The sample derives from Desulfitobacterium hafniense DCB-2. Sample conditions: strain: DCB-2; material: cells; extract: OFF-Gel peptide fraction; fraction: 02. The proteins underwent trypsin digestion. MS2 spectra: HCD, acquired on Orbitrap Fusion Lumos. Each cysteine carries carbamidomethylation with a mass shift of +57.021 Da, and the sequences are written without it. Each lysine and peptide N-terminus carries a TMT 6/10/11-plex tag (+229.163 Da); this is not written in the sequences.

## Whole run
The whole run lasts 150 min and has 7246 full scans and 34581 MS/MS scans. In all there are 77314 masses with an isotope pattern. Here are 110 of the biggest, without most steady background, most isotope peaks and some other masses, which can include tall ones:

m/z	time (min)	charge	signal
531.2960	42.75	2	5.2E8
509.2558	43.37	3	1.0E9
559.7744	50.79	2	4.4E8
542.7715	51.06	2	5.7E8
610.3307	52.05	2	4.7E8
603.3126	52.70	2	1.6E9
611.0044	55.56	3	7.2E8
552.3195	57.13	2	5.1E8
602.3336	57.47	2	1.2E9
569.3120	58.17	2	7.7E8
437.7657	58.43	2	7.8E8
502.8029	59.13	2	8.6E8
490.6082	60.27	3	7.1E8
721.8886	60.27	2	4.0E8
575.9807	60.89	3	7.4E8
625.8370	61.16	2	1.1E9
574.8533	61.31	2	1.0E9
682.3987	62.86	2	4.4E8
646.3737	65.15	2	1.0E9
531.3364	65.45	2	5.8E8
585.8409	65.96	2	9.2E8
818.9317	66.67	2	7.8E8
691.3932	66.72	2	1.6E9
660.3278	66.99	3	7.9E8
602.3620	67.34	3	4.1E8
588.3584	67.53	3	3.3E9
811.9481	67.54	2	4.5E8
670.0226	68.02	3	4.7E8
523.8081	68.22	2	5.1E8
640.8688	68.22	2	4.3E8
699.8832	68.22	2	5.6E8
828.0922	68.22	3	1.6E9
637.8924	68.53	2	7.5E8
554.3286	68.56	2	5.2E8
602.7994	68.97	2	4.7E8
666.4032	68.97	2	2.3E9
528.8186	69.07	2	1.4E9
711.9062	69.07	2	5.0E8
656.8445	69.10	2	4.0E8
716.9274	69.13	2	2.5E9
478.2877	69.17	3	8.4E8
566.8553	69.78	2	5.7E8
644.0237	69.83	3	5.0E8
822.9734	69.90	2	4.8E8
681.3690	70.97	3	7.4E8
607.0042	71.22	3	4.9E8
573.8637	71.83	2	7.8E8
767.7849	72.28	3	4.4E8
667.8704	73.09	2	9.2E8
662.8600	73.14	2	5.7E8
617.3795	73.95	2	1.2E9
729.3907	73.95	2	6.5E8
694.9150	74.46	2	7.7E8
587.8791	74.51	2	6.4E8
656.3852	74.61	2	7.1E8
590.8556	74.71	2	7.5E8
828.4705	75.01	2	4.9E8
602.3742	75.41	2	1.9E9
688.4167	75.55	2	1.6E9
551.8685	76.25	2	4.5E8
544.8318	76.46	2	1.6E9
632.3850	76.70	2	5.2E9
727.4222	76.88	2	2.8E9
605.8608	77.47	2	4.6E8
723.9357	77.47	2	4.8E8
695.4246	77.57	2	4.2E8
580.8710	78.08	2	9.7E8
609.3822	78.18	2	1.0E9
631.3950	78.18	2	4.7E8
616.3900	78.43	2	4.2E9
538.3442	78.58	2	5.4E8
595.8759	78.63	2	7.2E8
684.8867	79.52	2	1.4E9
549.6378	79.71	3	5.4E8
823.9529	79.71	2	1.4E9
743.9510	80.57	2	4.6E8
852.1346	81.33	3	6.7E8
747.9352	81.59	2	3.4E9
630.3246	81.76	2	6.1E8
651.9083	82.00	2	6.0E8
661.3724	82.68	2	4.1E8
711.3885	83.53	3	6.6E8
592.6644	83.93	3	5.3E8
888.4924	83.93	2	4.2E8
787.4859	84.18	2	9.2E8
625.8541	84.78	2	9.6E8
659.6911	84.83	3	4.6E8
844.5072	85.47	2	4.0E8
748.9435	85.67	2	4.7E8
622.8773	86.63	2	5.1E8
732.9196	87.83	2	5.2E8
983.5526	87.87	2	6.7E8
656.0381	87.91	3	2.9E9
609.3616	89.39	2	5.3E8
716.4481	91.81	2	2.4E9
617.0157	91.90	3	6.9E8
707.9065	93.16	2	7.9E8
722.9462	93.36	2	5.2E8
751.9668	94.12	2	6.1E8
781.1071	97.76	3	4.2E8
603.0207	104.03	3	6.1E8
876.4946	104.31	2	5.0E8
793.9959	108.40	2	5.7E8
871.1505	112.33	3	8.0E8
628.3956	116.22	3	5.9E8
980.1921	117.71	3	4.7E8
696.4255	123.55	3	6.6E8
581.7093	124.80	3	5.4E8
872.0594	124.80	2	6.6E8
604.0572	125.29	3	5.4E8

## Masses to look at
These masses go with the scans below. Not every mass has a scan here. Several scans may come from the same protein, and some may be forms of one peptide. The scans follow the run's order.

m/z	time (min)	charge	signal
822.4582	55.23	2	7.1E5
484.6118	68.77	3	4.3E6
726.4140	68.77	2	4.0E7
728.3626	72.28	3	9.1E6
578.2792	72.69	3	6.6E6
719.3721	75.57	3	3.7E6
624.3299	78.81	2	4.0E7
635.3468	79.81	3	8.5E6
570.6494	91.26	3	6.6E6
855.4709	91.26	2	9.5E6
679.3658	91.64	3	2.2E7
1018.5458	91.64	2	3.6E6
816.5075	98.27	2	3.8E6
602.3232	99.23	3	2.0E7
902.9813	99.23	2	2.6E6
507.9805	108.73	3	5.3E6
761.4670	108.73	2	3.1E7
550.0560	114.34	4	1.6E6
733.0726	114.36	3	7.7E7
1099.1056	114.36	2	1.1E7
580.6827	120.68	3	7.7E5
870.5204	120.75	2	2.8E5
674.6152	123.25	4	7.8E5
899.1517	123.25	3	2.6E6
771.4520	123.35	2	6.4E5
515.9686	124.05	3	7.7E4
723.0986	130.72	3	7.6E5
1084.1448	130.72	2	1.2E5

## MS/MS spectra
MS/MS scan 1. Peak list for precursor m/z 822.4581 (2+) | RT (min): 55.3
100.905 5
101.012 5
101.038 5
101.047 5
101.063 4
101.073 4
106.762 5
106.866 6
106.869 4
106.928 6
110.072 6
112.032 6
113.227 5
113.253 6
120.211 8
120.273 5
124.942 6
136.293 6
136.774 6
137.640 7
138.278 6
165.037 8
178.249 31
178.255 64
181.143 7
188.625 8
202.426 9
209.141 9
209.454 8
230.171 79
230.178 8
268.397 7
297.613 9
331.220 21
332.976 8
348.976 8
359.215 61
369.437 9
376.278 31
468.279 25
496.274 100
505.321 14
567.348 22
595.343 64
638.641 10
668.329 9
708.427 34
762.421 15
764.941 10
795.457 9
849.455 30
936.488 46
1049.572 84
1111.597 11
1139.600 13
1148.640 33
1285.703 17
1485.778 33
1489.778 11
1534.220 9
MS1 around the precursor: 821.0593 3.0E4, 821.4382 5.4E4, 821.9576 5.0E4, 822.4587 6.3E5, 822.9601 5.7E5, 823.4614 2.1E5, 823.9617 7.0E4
Candidates, best first:
1) EHVLSSQEEK 99%
Fragment assignments: 110.072 imm H, 230.171 cleaved tag, 331.220 a1, 359.215 b1, 376.278 y1, 468.279 a2, 496.274 b2, 505.321 y2, 567.348 a3, 595.343 b3, 708.427 b4, 762.421 y4, 795.457 b5, 849.455 y5, 936.488 y6, 1049.572 y7, 1111.597 a8, 1139.600 b8, 1148.640 y8, 1285.703 y9

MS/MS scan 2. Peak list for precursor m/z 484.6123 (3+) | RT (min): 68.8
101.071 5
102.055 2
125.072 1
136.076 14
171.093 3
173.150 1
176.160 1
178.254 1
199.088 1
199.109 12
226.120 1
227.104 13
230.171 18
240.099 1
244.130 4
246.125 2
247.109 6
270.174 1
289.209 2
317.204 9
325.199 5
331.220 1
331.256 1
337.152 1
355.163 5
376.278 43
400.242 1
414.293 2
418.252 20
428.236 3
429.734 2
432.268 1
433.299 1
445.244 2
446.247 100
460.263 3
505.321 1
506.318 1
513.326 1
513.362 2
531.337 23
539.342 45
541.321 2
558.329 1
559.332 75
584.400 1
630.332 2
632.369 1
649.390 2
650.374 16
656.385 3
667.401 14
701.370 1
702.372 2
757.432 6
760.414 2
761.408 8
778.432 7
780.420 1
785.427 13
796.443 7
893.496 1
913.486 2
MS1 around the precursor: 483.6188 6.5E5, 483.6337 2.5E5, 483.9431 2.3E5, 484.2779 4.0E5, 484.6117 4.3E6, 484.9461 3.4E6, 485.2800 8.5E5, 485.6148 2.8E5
Candidates, best first:
1) SEIPEQYK 99%
Fragment assignments: 101.071 imm Q, 102.055 imm E, 136.076 imm Y, 199.109 PE-CO internal, 227.104 PE internal, 230.171 cleaved tag, 270.174 y2++, 289.209 a1, 317.204 b1, 337.152 PEQ-H2O internal, 355.163 PEQ internal, 376.278 y1, 418.252 a2, 428.236 b2-H2O, 446.247 b2, 531.337 a3, 539.342 y2, 541.321 b3-H2O, 559.332 b3, 649.390 y3-H2O, 650.374 y3-NH3, 656.385 b4, 667.401 y3, 757.432 a5, 778.432 y4-H2O, 785.427 b5, 796.443 y4, 893.496 y5, 913.486 b6

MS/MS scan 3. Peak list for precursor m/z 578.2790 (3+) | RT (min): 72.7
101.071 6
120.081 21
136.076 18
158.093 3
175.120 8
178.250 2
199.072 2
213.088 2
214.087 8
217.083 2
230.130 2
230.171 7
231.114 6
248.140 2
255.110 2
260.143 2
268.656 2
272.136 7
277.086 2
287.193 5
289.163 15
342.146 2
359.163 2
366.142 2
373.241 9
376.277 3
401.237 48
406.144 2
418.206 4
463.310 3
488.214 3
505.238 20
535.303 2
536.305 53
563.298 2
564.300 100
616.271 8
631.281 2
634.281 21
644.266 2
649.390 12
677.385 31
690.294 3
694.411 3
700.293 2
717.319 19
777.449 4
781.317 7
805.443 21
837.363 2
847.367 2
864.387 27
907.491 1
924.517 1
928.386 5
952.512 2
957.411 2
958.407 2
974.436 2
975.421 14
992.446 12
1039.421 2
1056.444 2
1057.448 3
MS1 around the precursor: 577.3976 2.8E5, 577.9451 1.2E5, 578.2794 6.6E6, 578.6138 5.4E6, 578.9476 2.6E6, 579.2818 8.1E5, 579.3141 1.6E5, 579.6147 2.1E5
Candidates, best first:
1) GNYIQFM[Oxidation]ESENR 99%
Fragment assignments: 101.071 imm Q, 120.081 imm F, 136.076 imm Y, 158.093 y1-NH3, 175.120 y1, 199.072 ES-H2O internal, 217.083 ES internal, 230.171 cleaved tag, 272.136 y2-NH3, 277.086 M[Oxidation]E internal, 287.193 b1, 289.163 y2, 373.241 a2, 401.237 b2, 418.206 y3, 488.214 y4-NH3, 505.238 y4, 536.305 a3, 564.300 b3, 616.271 y5-H2O, 634.281 y5, 649.390 a4, 677.385 b4, 717.319 y6-CH4SO, 777.449 a5, 781.317 y6, 805.443 b5, 864.387 y7-CH4SO, 924.517 a6, 928.386 y7, 952.512 b6, 992.446 y8-CH4SO, 1039.421 y8-NH3, 1056.444 y8, 1057.448 y8 isotope

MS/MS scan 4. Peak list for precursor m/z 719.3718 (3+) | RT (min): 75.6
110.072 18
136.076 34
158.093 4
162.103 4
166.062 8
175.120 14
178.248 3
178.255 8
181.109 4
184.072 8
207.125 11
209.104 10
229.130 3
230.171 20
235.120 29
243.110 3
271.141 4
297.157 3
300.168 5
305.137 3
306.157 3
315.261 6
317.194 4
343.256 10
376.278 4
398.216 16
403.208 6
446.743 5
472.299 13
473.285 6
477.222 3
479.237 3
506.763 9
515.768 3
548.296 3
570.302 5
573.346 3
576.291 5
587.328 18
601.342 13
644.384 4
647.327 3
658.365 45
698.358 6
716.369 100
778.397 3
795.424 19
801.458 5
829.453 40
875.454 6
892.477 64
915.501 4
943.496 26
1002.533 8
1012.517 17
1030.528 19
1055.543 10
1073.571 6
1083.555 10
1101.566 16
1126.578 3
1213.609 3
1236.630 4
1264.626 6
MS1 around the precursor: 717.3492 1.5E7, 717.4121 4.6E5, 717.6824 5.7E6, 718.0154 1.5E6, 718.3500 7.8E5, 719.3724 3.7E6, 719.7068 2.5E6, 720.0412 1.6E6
Candidates, best first:
1) IEEDLNSAYPHANGVAAR 99%
Fragment assignments: 110.072 imm H, 136.076 imm Y, 158.093 y1-NH3, 175.120 y1, 181.109 HA-CO internal, 207.125 PH-CO internal, 209.104 HA internal, 229.130 y2-NH3, 230.171 cleaved tag, 235.120 PH internal, 243.110 ANG internal, 271.141 NGV internal, 300.168 y3-NH3, 306.157 PHA internal, 315.261 a1, 317.194 y3, 343.256 b1, 398.216 y8++, 446.743 y9++, 472.299 b2, 473.285 y5, 477.222 PHANG internal, 570.302 y6-NH3, 573.346 a3, 576.291 PHANGV internal, 587.328 y6, 601.342 b3, 658.365 y7, 698.358 b4-H2O, 716.369 b4, 795.424 y8, 801.458 a5, 829.453 b5, 875.454 y9-NH3, 892.477 y9, 915.501 a6, 943.496 b6, 1002.533 a7, 1012.517 b7-H2O, 1030.528 b7, 1055.543 y10, 1073.571 a8, 1083.555 b8-H2O, 1101.566 b8, 1126.578 y11, 1213.609 y12, 1236.630 a9, 1264.626 b9

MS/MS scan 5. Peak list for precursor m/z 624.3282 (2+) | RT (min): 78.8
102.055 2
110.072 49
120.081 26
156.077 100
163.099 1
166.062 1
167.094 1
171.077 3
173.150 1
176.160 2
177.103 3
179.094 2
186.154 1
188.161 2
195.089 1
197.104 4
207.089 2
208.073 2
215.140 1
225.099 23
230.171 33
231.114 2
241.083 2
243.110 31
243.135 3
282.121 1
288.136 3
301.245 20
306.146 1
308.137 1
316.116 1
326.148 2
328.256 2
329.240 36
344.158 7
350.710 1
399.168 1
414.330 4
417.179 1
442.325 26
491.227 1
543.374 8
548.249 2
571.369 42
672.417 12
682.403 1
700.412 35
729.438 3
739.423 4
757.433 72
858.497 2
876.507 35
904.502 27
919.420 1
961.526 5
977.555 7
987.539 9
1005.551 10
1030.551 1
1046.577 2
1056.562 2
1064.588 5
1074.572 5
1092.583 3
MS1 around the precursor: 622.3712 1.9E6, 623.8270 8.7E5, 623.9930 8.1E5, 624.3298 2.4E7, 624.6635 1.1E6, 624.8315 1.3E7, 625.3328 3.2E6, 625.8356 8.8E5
Candidates, best first:
1) VLEEGFTSH 99%
Fragment assignments: 102.055 imm E, 110.072 imm H, 120.081 imm F, 156.077 y1, 215.140 LE-CO internal, 225.099 y2-H2O, 230.171 cleaved tag, 243.110 y2, 243.135 LE internal, 288.136 GFT-H2O internal, 301.245 a1, 306.146 GFT internal, 316.116 EEG internal, 326.148 y3-H2O, 329.240 b1, 344.158 y3, 414.330 a2, 442.325 b2, 491.227 y4, 543.374 a3, 548.249 y5, 571.369 b3, 672.417 a4, 682.403 b4-H2O, 700.412 b4, 729.438 a5, 739.423 b5-H2O, 757.433 b5, 876.507 a6, 904.502 b6, 919.420 y8, 977.555 a7, 987.539 b7-H2O, 1005.551 b7, 1064.588 a8, 1074.572 b8-H2O, 1092.583 b8

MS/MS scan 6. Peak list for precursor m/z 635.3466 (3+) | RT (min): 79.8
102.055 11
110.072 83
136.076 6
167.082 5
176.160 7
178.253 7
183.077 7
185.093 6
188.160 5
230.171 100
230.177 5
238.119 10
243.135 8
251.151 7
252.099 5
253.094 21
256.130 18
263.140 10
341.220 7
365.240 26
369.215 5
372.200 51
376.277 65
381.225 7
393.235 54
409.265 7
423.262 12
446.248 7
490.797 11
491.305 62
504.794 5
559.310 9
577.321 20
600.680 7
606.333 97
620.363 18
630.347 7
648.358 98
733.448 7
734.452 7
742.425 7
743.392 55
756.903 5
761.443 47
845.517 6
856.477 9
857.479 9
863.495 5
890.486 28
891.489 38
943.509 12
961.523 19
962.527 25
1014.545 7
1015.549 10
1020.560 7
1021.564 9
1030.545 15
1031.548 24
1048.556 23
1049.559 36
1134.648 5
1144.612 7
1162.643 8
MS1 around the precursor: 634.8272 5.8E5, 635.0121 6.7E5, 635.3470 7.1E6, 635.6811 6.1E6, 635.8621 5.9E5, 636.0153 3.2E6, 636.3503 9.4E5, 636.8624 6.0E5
Candidates, best first:
1) YPSAIEASLHDDK 99%
Fragment assignments: 102.055 imm E, 110.072 imm H, 136.076 imm Y, 167.082 PS-H2O internal, 185.093 PS internal, 230.171 cleaved tag, 238.119 PSA-H2O internal, 243.135 IE internal, 251.151 LH internal, 253.094 HD internal, 256.130 PSA internal, 365.240 a1, 369.215 PSAI internal, 372.200 y4++, 376.277 y1, 393.235 b1, 491.305 y2, 559.310 b3-H2O, 577.321 b3, 606.333 y3, 620.363 a4, 630.347 b4-H2O, 648.358 b4, 733.448 a5, 743.392 y4, 761.443 b5, 856.477 y5, 857.479 y5 isotope, 890.486 b6, 943.509 y6, 961.523 b7, 1014.545 y7, 1020.560 a8, 1021.564 a8 isotope, 1030.545 b8-H2O, 1048.556 b8

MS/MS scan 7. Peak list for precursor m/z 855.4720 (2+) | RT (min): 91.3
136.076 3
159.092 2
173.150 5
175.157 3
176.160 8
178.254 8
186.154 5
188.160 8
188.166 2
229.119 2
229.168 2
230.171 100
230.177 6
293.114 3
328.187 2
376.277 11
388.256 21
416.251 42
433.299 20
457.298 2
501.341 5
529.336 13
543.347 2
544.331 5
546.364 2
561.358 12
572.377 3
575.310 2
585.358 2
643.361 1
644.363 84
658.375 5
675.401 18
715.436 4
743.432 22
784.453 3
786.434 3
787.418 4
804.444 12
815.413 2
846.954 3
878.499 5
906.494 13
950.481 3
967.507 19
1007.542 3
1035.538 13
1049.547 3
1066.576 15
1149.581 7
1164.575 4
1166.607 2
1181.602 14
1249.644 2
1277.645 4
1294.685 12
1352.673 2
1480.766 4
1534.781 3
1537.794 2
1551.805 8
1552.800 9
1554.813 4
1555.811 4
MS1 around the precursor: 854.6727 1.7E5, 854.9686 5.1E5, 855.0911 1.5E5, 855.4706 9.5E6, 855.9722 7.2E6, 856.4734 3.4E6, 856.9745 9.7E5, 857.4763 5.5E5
Candidates, best first:
1) WIDVYENQGK 99%
Fragment assignments: 136.076 imm Y, 159.092 imm W, 229.119 ID internal, 230.171 cleaved tag, 293.114 YE internal, 328.187 IDV internal, 376.277 y1, 388.256 a1, 416.251 b1, 433.299 y2, 501.341 a2, 529.336 b2, 543.347 y3-H2O, 544.331 y3-NH3, 561.358 y3, 644.363 b3, 658.375 y4-NH3, 675.401 y4, 715.436 a4, 743.432 b4, 786.434 y5-H2O, 787.418 y5-NH3, 804.444 y5, 846.954 prec-NH3++, 878.499 a5, 906.494 b5, 950.481 y6-NH3, 967.507 y6, 1007.542 a6, 1035.538 b6, 1049.547 y7-NH3, 1066.576 y7, 1149.581 b7, 1164.575 y8-NH3, 1181.602 y8, 1249.644 a8, 1277.645 b8, 1294.685 y9

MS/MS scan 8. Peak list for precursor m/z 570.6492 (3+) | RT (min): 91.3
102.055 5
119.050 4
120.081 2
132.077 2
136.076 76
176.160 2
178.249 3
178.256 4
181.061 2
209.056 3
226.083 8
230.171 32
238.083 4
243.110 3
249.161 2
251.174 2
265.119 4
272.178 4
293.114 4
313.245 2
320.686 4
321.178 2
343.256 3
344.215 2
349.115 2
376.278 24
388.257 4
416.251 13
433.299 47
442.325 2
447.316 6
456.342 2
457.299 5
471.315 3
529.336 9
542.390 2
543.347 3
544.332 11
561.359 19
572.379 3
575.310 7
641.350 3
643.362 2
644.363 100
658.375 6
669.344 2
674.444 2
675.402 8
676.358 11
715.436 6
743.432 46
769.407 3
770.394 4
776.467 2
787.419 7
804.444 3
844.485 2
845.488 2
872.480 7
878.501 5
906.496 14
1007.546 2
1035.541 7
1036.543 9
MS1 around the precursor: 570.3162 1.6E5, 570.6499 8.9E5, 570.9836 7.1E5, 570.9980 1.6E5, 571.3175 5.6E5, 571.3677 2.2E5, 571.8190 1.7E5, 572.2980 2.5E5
The same neutral mass as scan 7, at another charge and at about the same time. Recurring here: that scan's b4, b5, b6, y1, y2, y3, y4 and y5.
Candidates, best first:
1) WIDVYENQGK 99%
Fragment assignments: 102.055 imm E, 136.076 imm Y, 230.171 cleaved tag, 243.110 NQ internal, 265.119 YE-CO internal, 293.114 YE internal, 376.278 y1, 388.257 a1, 416.251 b1, 433.299 y2, 529.336 b2, 543.347 y3-H2O, 544.332 y3-NH3, 561.359 y3, 644.363 b3, 658.375 y4-NH3, 675.402 y4, 715.436 a4, 743.432 b4, 787.419 y5-NH3, 804.444 y5, 878.501 a5, 906.496 b5, 1007.546 a6, 1035.541 b6, 1036.543 b6 isotope

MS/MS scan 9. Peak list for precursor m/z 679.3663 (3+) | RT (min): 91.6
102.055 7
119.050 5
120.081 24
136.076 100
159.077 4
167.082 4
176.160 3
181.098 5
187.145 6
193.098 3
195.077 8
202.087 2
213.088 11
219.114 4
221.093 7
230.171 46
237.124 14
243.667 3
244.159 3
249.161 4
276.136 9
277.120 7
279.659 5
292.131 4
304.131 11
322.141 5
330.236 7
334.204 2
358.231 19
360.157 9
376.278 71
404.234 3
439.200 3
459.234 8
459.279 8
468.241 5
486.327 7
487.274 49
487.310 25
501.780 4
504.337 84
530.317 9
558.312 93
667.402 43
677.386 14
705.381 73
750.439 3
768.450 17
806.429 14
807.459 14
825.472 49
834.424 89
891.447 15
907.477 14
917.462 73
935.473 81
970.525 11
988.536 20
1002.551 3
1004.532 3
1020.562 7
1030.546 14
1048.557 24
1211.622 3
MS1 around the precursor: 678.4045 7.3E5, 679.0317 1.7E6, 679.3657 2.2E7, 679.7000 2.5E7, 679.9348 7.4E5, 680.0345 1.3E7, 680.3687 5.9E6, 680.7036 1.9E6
Candidates, best first:
1) QEAFETLYGTYQK 99%
Fragment assignments: 102.055 imm E, 120.081 imm F, 136.076 imm Y, 159.077 GT internal, 193.098 YG-CO internal, 219.114 AF internal, 221.093 YG internal, 230.171 cleaved tag, 244.159 y2-NH3++, 277.120 FE internal, 292.131 YQ internal, 304.131 YGT-H2O internal, 322.141 YGT internal, 330.236 a1, 334.204 y3++, 358.231 b1, 376.278 y1, 404.234 y5-H2O++, 459.279 a2, 486.327 y2-H2O, 487.274 b2, 487.310 y2-NH3, 504.337 y2, 530.317 a3, 558.312 b3, 667.402 y3, 677.386 a4, 705.381 b4, 750.439 y4-H2O, 768.450 y4, 806.429 a5, 807.459 y5-H2O, 825.472 y5, 834.424 b5, 907.477 a6, 917.462 b6-H2O, 935.473 b6, 970.525 y6-H2O, 988.536 y6, 1020.562 a7, 1030.546 b7-H2O, 1048.557 b7, 1211.622 b8

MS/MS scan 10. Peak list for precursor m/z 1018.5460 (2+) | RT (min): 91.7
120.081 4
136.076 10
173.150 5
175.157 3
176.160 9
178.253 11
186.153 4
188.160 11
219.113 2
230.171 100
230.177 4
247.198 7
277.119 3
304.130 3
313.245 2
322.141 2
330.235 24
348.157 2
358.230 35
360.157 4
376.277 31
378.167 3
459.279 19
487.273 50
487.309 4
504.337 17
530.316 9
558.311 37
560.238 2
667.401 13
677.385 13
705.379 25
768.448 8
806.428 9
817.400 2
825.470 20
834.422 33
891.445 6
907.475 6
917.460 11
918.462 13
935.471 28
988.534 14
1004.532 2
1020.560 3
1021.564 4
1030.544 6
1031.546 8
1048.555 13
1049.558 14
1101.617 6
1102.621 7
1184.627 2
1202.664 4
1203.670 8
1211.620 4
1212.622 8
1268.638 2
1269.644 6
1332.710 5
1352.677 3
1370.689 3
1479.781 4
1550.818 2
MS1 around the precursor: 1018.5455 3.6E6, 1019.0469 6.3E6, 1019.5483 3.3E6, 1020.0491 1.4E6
Same neutral mass as scan 9, in a different charge state and at about the same time. The peaks in common include that scan's b7, b8, y1, y2, y3, y4, y5 and y6.
Candidates, best first:
1) QEAFETLYGTYQK 99%
Fragment assignments: 120.081 imm F, 136.076 imm Y, 219.113 AF internal, 230.171 cleaved tag, 277.119 FE internal, 304.130 YGT-H2O internal, 322.141 YGT internal, 330.235 a1, 348.157 EAF internal, 358.230 b1, 360.157 FET-H2O internal, 376.277 y1, 378.167 FET internal, 459.279 a2, 487.273 b2, 487.309 y2-NH3, 504.337 y2, 530.316 a3, 558.311 b3, 667.401 y3, 677.385 a4, 705.379 b4, 768.448 y4, 806.428 a5, 817.400 b5-NH3, 825.470 y5, 834.422 b5, 907.475 a6, 917.460 b6-H2O, 918.462 b6-H2O isotope, 935.471 b6, 988.534 y6, 1020.560 a7, 1021.564 a7 isotope, 1030.544 b7-H2O, 1031.546 b7-H2O isotope, 1048.555 b7, 1049.558 b7 isotope, 1101.617 y7, 1102.621 y7 isotope, 1202.664 y8, 1211.620 b8, 1268.638 b9

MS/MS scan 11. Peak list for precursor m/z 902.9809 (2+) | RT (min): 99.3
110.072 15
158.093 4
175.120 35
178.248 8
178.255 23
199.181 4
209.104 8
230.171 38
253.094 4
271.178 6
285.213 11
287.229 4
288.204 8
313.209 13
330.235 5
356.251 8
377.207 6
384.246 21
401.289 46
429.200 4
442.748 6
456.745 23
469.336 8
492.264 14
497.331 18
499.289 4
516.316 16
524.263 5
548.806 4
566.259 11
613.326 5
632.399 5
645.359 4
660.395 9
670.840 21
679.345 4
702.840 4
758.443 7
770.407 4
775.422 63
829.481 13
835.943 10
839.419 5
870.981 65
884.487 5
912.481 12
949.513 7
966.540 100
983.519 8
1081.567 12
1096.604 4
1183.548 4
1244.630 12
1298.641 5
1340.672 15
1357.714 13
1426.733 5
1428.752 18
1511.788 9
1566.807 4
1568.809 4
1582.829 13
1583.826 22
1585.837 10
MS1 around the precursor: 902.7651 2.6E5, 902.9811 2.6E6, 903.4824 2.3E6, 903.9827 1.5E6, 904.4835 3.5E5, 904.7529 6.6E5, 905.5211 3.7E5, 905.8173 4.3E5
Candidates, best first:
1) M[Oxidation]ALYDHALEDILR 99%
Fragment assignments: 110.072 imm H, 158.093 y1-NH3, 175.120 y1, 209.104 HA internal, 230.171 cleaved tag, 253.094 DH internal, 271.178 y2-NH3, 288.204 y2, 377.207 b1, 384.246 b2-CH4SO, 401.289 y3, 429.200 ALED internal, 497.331 b3-CH4SO, 499.289 y4-NH3, 516.316 y4, 524.263 b7++, 645.359 y5, 660.395 b4-CH4SO, 702.840 b10++, 758.443 y6, 775.422 b5-CH4SO, 829.481 y7, 839.419 b5, 870.981 prec-CH4SO++, 912.481 b6-CH4SO, 949.513 y8-NH3, 966.540 y8, 983.519 b7-CH4SO, 1081.567 y9, 1096.604 b8-CH4SO, 1244.630 y10, 1340.672 b10-CH4SO, 1357.714 y11, 1428.752 y12

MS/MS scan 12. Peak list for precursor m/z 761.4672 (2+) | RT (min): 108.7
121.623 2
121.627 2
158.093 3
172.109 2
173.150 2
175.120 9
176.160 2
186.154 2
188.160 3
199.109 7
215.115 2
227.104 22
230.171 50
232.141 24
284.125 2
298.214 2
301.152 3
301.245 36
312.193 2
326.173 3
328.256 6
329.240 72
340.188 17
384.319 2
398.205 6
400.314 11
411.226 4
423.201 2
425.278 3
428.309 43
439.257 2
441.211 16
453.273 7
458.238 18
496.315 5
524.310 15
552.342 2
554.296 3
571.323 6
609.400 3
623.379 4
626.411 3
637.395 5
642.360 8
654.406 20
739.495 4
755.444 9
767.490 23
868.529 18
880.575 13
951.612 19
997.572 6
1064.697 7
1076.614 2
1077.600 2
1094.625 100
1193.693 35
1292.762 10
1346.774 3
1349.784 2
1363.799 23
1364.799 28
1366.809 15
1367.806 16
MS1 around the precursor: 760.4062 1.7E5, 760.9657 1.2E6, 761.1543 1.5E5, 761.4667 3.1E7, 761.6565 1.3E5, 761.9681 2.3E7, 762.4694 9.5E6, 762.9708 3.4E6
Candidates, best first:
1) VVPEILALPEGR 99%
Fragment assignments: 158.093 y1-NH3, 175.120 y1, 199.109 PE-CO internal, 215.115 y2-NH3, 227.104 PE internal, 230.171 cleaved tag, 232.141 y2, 284.125 PEG internal, 298.214 ILA internal, 301.245 a1, 326.173 VPE internal, 329.240 b1, 340.188 PEI internal, 400.314 a2, 411.226 ALPE internal, 428.309 b2, 439.257 VPEI internal, 441.211 y4-NH3, 453.273 PEIL internal, 458.238 y4, 524.310 PEILA internal, 554.296 y5-NH3, 571.323 y5, 626.411 a4, 637.395 PEILAL internal, 642.360 y6, 654.406 b4, 739.495 a5, 755.444 y7, 767.490 b5, 868.529 y8, 880.575 b6, 951.612 b7, 997.572 y9, 1064.697 b8, 1076.614 y10-H2O, 1077.600 y10-NH3, 1094.625 y10, 1193.693 y11

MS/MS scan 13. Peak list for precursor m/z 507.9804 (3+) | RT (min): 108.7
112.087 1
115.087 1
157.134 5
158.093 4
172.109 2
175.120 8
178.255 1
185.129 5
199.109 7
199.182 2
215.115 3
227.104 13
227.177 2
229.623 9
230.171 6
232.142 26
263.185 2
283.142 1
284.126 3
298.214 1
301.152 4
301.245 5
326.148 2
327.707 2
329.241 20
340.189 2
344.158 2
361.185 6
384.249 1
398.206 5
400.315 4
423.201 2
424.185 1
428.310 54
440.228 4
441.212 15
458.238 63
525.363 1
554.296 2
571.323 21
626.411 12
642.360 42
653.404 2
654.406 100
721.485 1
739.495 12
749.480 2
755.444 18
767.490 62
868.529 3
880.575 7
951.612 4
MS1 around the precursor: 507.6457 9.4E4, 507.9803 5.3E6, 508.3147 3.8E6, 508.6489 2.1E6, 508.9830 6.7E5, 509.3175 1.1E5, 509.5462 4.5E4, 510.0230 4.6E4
Same neutral mass as scan 12, at another charge and at about the same time. Recurring here: that scan's b7, y1, y2, y4, y5, y6, y7 and y8.
Candidates, best first:
1) VVPEILALPEGR 99%
Fragment assignments: 112.087 imm R-NH3, 157.134 LA-CO internal, 158.093 y1-NH3, 175.120 y1, 185.129 LA internal, 199.109 PE-CO internal, 199.182 IL-CO internal, 215.115 y2-NH3, 227.104 PE internal, 227.177 IL internal, 229.623 y4++, 230.171 cleaved tag, 232.142 y2, 284.126 PEG internal, 298.214 ILA internal, 301.245 a1, 329.241 b1, 340.189 PEI internal, 344.158 y3-NH3, 361.185 y3, 400.315 a2, 428.310 b2, 440.228 y4-H2O, 441.212 y4-NH3, 458.238 y4, 525.363 b3, 554.296 y5-NH3, 571.323 y5, 626.411 a4, 642.360 y6, 654.406 b4, 739.495 a5, 749.480 b5-H2O, 755.444 y7, 767.490 b5, 868.529 y8, 880.575 b6, 951.612 b7

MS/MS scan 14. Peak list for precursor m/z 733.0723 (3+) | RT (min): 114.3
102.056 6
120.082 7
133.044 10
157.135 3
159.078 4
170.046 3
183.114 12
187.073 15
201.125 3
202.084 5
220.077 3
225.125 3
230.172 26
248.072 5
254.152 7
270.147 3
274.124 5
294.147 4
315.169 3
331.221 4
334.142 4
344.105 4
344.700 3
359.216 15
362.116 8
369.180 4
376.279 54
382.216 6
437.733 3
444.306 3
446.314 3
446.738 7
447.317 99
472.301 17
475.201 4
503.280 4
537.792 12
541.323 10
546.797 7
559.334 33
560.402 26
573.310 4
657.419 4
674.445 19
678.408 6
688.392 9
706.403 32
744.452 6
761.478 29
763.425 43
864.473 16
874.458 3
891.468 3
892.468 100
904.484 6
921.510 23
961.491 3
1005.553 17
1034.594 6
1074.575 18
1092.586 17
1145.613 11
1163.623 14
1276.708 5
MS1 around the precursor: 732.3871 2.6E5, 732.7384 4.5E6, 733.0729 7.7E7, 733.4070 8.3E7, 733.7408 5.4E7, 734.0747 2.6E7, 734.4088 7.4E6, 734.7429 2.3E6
Candidates, best first:
1) ELSFGELSALCSNLAK 99%
Fragment assignments: 102.056 imm E, 120.082 imm F, 133.044 imm C(cam), 159.078 SA internal, 183.114 LS-H2O internal, 187.073 GE internal, 201.125 LS internal, 202.084 SN internal, 220.077 CS-CO internal, 230.172 cleaved tag, 248.072 CS internal, 274.124 LC internal, 315.169 SNL internal, 331.221 a1, 334.142 FGE internal, 344.105 CSN-H2O internal, 359.216 b1, 362.116 CSN internal, 376.279 y1, 444.306 a2, 447.317 y2, 472.301 b2, 475.201 LCSN internal, 541.323 b3-H2O, 559.334 b3, 560.402 y3, 657.419 y4-NH3, 674.445 y4, 678.408 a4, 688.392 b4-H2O, 706.403 b4, 744.452 y5-NH3, 761.478 y5, 763.425 b5, 864.473 a6, 874.458 b6-H2O, 892.468 b6, 904.484 y6-NH3, 921.510 y6, 1005.553 b7, 1034.594 y7, 1074.575 b8-H2O, 1092.586 b8, 1145.613 b9-H2O, 1163.623 b9, 1276.708 b10

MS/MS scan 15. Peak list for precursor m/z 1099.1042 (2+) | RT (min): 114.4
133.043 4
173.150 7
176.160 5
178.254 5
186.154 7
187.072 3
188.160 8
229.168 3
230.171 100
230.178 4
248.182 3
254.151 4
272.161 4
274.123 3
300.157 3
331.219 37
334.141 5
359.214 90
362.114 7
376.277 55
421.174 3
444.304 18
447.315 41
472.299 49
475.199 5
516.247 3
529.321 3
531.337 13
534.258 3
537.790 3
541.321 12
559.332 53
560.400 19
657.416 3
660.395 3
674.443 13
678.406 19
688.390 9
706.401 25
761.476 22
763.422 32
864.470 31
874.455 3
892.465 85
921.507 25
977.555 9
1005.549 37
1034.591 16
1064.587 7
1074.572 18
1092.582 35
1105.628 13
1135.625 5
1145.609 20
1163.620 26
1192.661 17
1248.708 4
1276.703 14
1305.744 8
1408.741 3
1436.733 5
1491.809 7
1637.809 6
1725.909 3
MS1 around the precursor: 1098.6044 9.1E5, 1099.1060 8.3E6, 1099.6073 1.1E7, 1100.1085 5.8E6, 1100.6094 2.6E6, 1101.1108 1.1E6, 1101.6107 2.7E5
Same neutral mass as scan 14, in a different charge state and at about the same time. Shared peaks include that scan's b10, y1, y2, y3, y4, y5, y6 and y7.
Candidates, best first:
1) ELSFGELSALCSNLAK 99%
Fragment assignments: 133.043 imm C(cam), 187.072 GE internal, 230.171 cleaved tag, 254.151 LSA-H2O internal, 272.161 LSA internal, 274.123 LC internal, 300.157 GEL internal, 331.219 a1, 334.141 FGE internal, 359.214 b1, 362.114 CSN internal, 376.277 y1, 421.174 SFGE internal, 444.304 a2, 447.315 y2, 472.299 b2, 475.199 LCSN internal, 531.337 a3, 541.321 b3-H2O, 559.332 b3, 560.400 y3, 657.416 y4-NH3, 674.443 y4, 678.406 a4, 688.390 b4-H2O, 706.401 b4, 761.476 y5, 763.422 b5, 864.470 a6, 874.455 b6-H2O, 892.465 b6, 921.507 y6, 977.555 a7, 1005.549 b7, 1034.591 y7, 1064.587 a8, 1074.572 b8-H2O, 1092.582 b8, 1105.628 y8, 1135.625 a9, 1145.609 b9-H2O, 1163.620 b9, 1192.661 y9, 1248.708 a10, 1276.703 b10, 1305.744 y10, 1408.741 a11, 1436.733 b11, 1491.809 y12, 1637.809 b13, 1725.909 y14

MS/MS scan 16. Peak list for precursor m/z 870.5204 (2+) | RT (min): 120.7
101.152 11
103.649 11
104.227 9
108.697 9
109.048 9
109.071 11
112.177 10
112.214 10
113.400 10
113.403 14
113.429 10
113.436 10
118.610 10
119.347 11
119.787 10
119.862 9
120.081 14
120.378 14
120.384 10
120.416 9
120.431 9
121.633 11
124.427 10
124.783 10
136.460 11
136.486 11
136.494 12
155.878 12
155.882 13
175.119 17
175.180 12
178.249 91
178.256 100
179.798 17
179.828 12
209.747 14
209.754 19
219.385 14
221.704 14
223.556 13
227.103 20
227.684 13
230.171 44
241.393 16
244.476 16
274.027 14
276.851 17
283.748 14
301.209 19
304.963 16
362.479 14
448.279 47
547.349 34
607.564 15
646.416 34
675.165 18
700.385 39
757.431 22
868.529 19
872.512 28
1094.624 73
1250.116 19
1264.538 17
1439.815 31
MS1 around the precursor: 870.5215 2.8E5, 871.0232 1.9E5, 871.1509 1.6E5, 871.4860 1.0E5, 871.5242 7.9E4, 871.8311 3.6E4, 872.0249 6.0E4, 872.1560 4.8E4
Relative to scan 12, the neutral mass is about 218.11 Da heavier. The peaks in common include that scan's y1, y8 and y10. Moved by the same mass: that scan's b1 to 547.349 (b3 here), b2 to 646.416 (b4 here), b4 to 872.512 (b6 here).
Candidates, best first:
1) AFVVPEILALPEGR 70%
Fragment assignments: 120.081 imm F, 175.119 y1, 230.171 cleaved tag, 301.209 b1, 448.279 b2, 547.349 b3, 646.416 b4, 868.529 y8, 872.512 b6, 1094.624 y10

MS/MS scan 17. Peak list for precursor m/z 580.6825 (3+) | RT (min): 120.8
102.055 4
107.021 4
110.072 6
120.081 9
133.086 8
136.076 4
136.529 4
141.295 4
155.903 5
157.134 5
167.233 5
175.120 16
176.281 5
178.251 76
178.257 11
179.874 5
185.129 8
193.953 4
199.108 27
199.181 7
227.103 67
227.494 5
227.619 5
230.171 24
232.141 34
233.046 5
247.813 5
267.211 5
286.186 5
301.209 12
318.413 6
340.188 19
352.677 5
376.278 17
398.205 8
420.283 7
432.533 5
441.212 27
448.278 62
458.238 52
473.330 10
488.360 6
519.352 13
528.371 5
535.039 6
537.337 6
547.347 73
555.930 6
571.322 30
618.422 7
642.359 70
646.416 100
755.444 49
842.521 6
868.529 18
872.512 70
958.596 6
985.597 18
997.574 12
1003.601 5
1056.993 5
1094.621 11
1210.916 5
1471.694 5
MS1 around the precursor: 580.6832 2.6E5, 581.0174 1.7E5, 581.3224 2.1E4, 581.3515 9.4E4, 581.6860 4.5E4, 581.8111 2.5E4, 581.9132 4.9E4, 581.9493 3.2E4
Against scan 12, this peptide measures about 218.11 Da heavier. The peaks in common include that scan's y2, y4, y5, y6, y7, y8, y9 and y10. Moved by the same mass: that scan's b1 to 547.347 (b3 here), b2 to 646.416 (b4 here), b4 to 872.512 (b6 here), b5 to 985.597 (b7 here).
Candidates, best first:
1) AFVVPEILALPEGR 99%
Fragment assignments: 102.055 imm E, 120.081 imm F, 157.134 LA-CO internal, 175.120 y1, 185.129 LA internal, 199.108 PE-CO internal, 227.103 PE internal, 230.171 cleaved tag, 232.141 y2, 301.209 b1, 340.188 PEI internal, 420.283 a2, 441.212 y4-NH3, 448.278 b2, 458.238 y4, 519.352 a3, 547.347 b3, 571.322 y5, 618.422 a4, 642.359 y6, 646.416 b4, 755.444 y7, 868.529 y8, 872.512 b6, 985.597 b7, 997.574 y9, 1094.621 y10

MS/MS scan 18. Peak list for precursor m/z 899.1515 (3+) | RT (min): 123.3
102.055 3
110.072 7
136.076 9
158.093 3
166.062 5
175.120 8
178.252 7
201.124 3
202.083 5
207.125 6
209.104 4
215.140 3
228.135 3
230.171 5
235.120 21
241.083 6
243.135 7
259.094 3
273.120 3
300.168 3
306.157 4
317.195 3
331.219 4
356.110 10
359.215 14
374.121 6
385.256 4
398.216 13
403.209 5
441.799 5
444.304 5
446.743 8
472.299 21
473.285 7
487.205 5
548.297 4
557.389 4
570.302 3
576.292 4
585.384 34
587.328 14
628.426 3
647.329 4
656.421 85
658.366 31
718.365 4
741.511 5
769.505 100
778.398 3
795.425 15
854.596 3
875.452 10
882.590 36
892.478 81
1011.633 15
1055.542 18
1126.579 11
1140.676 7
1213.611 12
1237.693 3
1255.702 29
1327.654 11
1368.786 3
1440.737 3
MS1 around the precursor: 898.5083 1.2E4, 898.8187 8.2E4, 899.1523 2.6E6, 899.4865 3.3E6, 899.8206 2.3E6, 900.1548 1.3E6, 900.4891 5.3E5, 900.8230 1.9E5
Compared with scan 4, this peptide measures about 539.34 Da heavier. Recurring here: that scan's y7, y8, y8++, y9, y9++, y10, y11 and y12. Shifted by that mass: that scan's b1 to 882.590 (b6 here), b2 to 1011.633 (b7 here), b3 to 1140.676 (b8 here), b4 to 1255.702 (b9 here), b5 to 1368.786 (b10 here).
Candidates, best first:
1) ELLALIEEDLNSAYPHANGVAAR 99%
Fragment assignments: 102.055 imm E, 110.072 imm H, 136.076 imm Y, 158.093 y1-NH3, 175.120 y1, 202.083 NS internal, 207.125 PH-CO internal, 209.104 HA internal, 215.140 IE-CO internal, 228.135 LN internal, 230.171 cleaved tag, 235.120 PH internal, 241.083 EE-H2O internal, 243.135 IE internal, 259.094 EE internal, 273.120 NSA internal, 300.168 y3-NH3, 306.157 PHA internal, 317.195 y3, 331.219 a1, 356.110 EED-H2O internal, 359.215 b1, 374.121 EED internal, 398.216 y8++, 444.304 a2, 446.743 y9++, 472.299 b2, 473.285 y5, 487.205 IEED internal, 557.389 a3, 570.302 y6-NH3, 576.292 PHANGV internal, 585.384 b3, 587.328 y6, 628.426 a4, 656.421 b4, 658.366 y7, 741.511 a5, 769.505 b5, 795.425 y8, 854.596 a6, 875.452 y9-NH3, 882.590 b6, 892.478 y9, 1011.633 b7, 1055.542 y10, 1126.579 y11, 1140.676 b8, 1213.611 y12, 1237.693 b9-H2O, 1255.702 b9, 1327.654 y13, 1368.786 b10, 1440.737 y14

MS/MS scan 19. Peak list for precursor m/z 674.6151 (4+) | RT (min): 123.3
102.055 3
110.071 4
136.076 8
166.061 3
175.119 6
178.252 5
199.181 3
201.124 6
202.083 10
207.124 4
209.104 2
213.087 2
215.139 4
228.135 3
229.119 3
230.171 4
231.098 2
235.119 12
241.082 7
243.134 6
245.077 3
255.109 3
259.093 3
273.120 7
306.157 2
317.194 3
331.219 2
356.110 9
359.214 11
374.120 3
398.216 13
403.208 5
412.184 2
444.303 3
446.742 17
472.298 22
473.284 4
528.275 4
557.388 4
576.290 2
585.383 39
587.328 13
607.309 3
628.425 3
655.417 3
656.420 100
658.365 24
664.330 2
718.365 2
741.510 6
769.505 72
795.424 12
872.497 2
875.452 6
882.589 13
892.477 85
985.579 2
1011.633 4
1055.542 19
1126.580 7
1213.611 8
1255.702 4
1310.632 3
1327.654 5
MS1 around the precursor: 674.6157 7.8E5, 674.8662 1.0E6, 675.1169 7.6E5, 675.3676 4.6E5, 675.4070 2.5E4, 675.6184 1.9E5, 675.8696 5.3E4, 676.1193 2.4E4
Same neutral mass as scan 18, in a different charge state and at about the same time. The peaks in common include that scan's y8, y8++, y9, y9++, y10, y11, y12 and y13.
Candidates, best first:
1) ELLALIEEDLNSAYPHANGVAAR 99%
Fragment assignments: 102.055 imm E, 110.071 imm H, 136.076 imm Y, 175.119 y1, 201.124 DL-CO internal, 202.083 NS internal, 207.124 PH-CO internal, 209.104 HA internal, 215.139 IE-CO internal, 228.135 LN internal, 229.119 DL internal, 230.171 cleaved tag, 231.098 EE-CO internal, 235.119 PH internal, 241.082 EE-H2O internal, 243.134 IE internal, 245.077 ED internal, 255.109 NSA-H2O internal, 259.093 EE internal, 273.120 NSA internal, 306.157 PHA internal, 317.194 y3, 331.219 a1, 356.110 EED-H2O internal, 359.214 b1, 374.120 EED internal, 398.216 y8++, 444.303 a2, 446.742 y9++, 472.298 b2, 473.284 y5, 528.275 y10++, 557.388 a3, 576.290 PHANGV internal, 585.383 b3, 587.328 y6, 607.309 y12++, 628.425 a4, 656.420 b4, 658.365 y7, 664.330 y13++, 741.510 a5, 769.505 b5, 795.424 y8, 875.452 y9-NH3, 882.589 b6, 892.477 y9, 1011.633 b7, 1055.542 y10, 1126.580 y11, 1213.611 y12, 1255.702 b9, 1310.632 y13-NH3, 1327.654 y13

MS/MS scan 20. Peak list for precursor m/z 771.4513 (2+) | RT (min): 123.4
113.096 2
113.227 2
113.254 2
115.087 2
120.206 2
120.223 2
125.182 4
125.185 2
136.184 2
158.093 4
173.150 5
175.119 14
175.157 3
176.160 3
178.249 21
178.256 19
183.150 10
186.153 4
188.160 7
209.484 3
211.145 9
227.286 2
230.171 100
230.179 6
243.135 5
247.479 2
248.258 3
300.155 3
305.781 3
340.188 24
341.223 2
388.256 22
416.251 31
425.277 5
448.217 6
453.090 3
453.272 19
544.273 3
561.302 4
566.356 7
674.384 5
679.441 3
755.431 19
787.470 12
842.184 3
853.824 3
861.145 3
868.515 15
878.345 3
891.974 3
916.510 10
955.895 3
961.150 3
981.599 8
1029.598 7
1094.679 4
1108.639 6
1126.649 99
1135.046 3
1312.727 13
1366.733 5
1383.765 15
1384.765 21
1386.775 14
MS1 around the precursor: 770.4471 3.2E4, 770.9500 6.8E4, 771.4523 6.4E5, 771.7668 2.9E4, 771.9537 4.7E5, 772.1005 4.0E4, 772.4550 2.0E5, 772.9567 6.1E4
Candidates, best first:
1) WPIEILLSGER 99%
Fragment assignments: 158.093 y1-NH3, 175.119 y1, 183.150 PI-CO internal, 211.145 PI internal, 230.171 cleaved tag, 243.135 IE internal, 340.188 PIE internal, 388.256 a1, 416.251 b1, 448.217 y4, 453.272 PIEI internal, 544.273 y5-NH3, 561.302 y5, 566.356 PIEIL internal, 674.384 y6, 679.441 PIEILL internal, 755.431 b4, 787.470 y7, 868.515 b5, 916.510 y8, 981.599 b6, 1029.598 y9, 1094.679 b7, 1108.639 y10-H2O, 1126.649 y10

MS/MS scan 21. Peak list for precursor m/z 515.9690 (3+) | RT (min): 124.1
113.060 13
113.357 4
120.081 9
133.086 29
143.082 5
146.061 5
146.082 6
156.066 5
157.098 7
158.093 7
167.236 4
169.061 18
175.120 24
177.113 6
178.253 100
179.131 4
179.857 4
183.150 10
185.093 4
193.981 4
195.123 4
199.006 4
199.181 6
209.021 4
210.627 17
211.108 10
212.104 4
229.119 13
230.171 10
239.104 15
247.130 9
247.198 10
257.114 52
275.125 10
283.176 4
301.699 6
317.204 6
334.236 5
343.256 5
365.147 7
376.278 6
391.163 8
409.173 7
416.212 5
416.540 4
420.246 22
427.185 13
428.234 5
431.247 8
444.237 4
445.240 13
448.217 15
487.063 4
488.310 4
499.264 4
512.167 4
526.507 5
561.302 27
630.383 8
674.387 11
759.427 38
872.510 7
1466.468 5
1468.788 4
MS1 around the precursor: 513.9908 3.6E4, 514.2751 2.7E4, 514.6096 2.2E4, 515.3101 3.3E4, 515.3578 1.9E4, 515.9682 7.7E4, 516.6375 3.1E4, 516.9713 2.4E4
Compared with scan 20, this peptide measures about 4.00 Da heavier. Recurring here: that scan's y1, y4, y5 and y6. Moved by the same mass: that scan's b1 to 420.246, b4 to 759.427, b5 to 872.510.
Candidates, best first:
1) W[Trp->Kynurenin]PIEILLSGER 90%
Fragment assignments: 158.093 y1-NH3, 175.120 y1, 230.171 cleaved tag, 420.246 b1, 448.217 y4, 561.302 y5, 630.383 b3, 674.387 y6, 759.427 b4, 872.510 b5

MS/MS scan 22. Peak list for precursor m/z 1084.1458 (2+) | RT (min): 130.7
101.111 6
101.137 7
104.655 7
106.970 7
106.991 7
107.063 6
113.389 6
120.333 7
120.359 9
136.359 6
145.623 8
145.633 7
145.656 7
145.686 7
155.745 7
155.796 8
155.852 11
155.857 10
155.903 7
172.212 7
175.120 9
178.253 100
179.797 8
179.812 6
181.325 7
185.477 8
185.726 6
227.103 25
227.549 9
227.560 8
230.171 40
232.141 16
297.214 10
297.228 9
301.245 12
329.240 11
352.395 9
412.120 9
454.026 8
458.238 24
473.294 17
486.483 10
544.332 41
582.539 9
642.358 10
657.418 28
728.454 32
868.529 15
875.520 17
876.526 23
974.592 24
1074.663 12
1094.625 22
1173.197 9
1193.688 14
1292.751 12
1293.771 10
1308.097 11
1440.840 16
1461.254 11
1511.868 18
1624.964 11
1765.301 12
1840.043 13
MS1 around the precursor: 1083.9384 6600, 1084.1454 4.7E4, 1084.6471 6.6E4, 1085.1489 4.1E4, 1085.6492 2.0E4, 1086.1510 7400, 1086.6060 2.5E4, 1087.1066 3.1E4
Compared with scan 17, the neutral mass is about 427.25 Da heavier. The peaks in common include that scan's y1, y2, y4, y6, y8 and y10. Shifted by that mass: that scan's b1 to 728.454 (b6 here), b2 to 875.520 (b7 here), b3 to 974.592 (b8 here).
Candidates, best first:
1) VGSALAFVVPEILALPEGR 99%
Fragment assignments: 175.120 y1, 230.171 cleaved tag, 232.141 y2, 301.245 a1, 329.240 b1, 458.238 y4, 473.294 b3, 544.332 b4, 642.358 y6, 657.418 b5, 728.454 b6, 868.529 y8, 875.520 b7, 974.592 b8, 1094.625 y10, 1193.688 y11, 1292.751 y12

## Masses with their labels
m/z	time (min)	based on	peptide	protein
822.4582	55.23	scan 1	EHVLSSQEEK	Oligopeptidase F (B8G012)
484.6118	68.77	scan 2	SEIPEQYK	Oligopeptidase F (B8G012)
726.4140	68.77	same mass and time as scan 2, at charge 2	SEIPEQYK	Oligopeptidase F (B8G012)
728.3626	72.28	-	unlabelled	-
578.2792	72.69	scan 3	GNYIQFM[Oxidation]ESENR	Oligopeptidase F (B8G012)
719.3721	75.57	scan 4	IEEDLNSAYPHANGVAAR	Rubredoxin-type Fe(Cys)4 protein (B8FSQ6)
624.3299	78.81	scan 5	VLEEGFTSH	Oligopeptidase F (B8G012)
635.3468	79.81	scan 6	YPSAIEASLHDDK	Oligopeptidase F (B8G012)
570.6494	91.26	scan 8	WIDVYENQGK	Oligopeptidase F (B8G012)
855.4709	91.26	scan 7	WIDVYENQGK	Oligopeptidase F (B8G012)
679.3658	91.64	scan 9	QEAFETLYGTYQK	Oligopeptidase F (B8G012)
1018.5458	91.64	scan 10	QEAFETLYGTYQK	Oligopeptidase F (B8G012)
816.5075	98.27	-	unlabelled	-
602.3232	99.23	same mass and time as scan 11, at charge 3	M[Oxidation]ALYDHALEDILR	Oligopeptidase F (B8G012)
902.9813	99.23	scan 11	M[Oxidation]ALYDHALEDILR	Oligopeptidase F (B8G012)
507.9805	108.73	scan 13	VVPEILALPEGR	Oligopeptidase F (B8G012)
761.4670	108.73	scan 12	VVPEILALPEGR	Oligopeptidase F (B8G012)
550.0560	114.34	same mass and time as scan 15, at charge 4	ELSFGELSALCSNLAK	Rubredoxin-type Fe(Cys)4 protein (B8FSQ6)
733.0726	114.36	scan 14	ELSFGELSALCSNLAK	Rubredoxin-type Fe(Cys)4 protein (B8FSQ6)
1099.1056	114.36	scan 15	ELSFGELSALCSNLAK	Rubredoxin-type Fe(Cys)4 protein (B8FSQ6)
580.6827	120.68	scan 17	AFVVPEILALPEGR	Oligopeptidase F (B8G012)
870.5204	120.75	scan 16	AFVVPEILALPEGR (uncertain)	Oligopeptidase F (B8G012), if the peptide is right
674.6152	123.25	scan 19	ELLALIEEDLNSAYPHANGVAAR	Rubredoxin-type Fe(Cys)4 protein (B8FSQ6)
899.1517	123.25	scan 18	ELLALIEEDLNSAYPHANGVAAR	Rubredoxin-type Fe(Cys)4 protein (B8FSQ6)
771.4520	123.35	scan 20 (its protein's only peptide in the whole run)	WPIEILLSGER	Metal dependent phosphohydrolase (B8FT78) (rests on one peptide)
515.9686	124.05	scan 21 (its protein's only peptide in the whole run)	W[Trp->Kynurenin]PIEILLSGER	Metal dependent phosphohydrolase (B8FT78) (rests on one peptide)
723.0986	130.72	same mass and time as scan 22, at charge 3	VGSALAFVVPEILALPEGR	Oligopeptidase F (B8G012)
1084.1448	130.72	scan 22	VGSALAFVVPEILALPEGR	Oligopeptidase F (B8G012)

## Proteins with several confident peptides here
- Scans 1, 2, 3, 5, 6, 7, 8, 9, 10, 11, 12, 13, 17 and 22: 11 peptides of Oligopeptidase F (Dhaf_3050, B8G012). These scans cover residues 10-17, 106-124, 135-147, 150-159, 201-212, 216-228, 253-265 and 341-359 of its 599 residues. Scan 16 may belong here too.
- Scans 4, 14, 15, 18 and 19: 3 peptides of Rubredoxin-type Fe(Cys)4 protein (Dhaf_2234, B8FSQ6). These scans cover residues 74-89 and 124-146 of its 221 residues.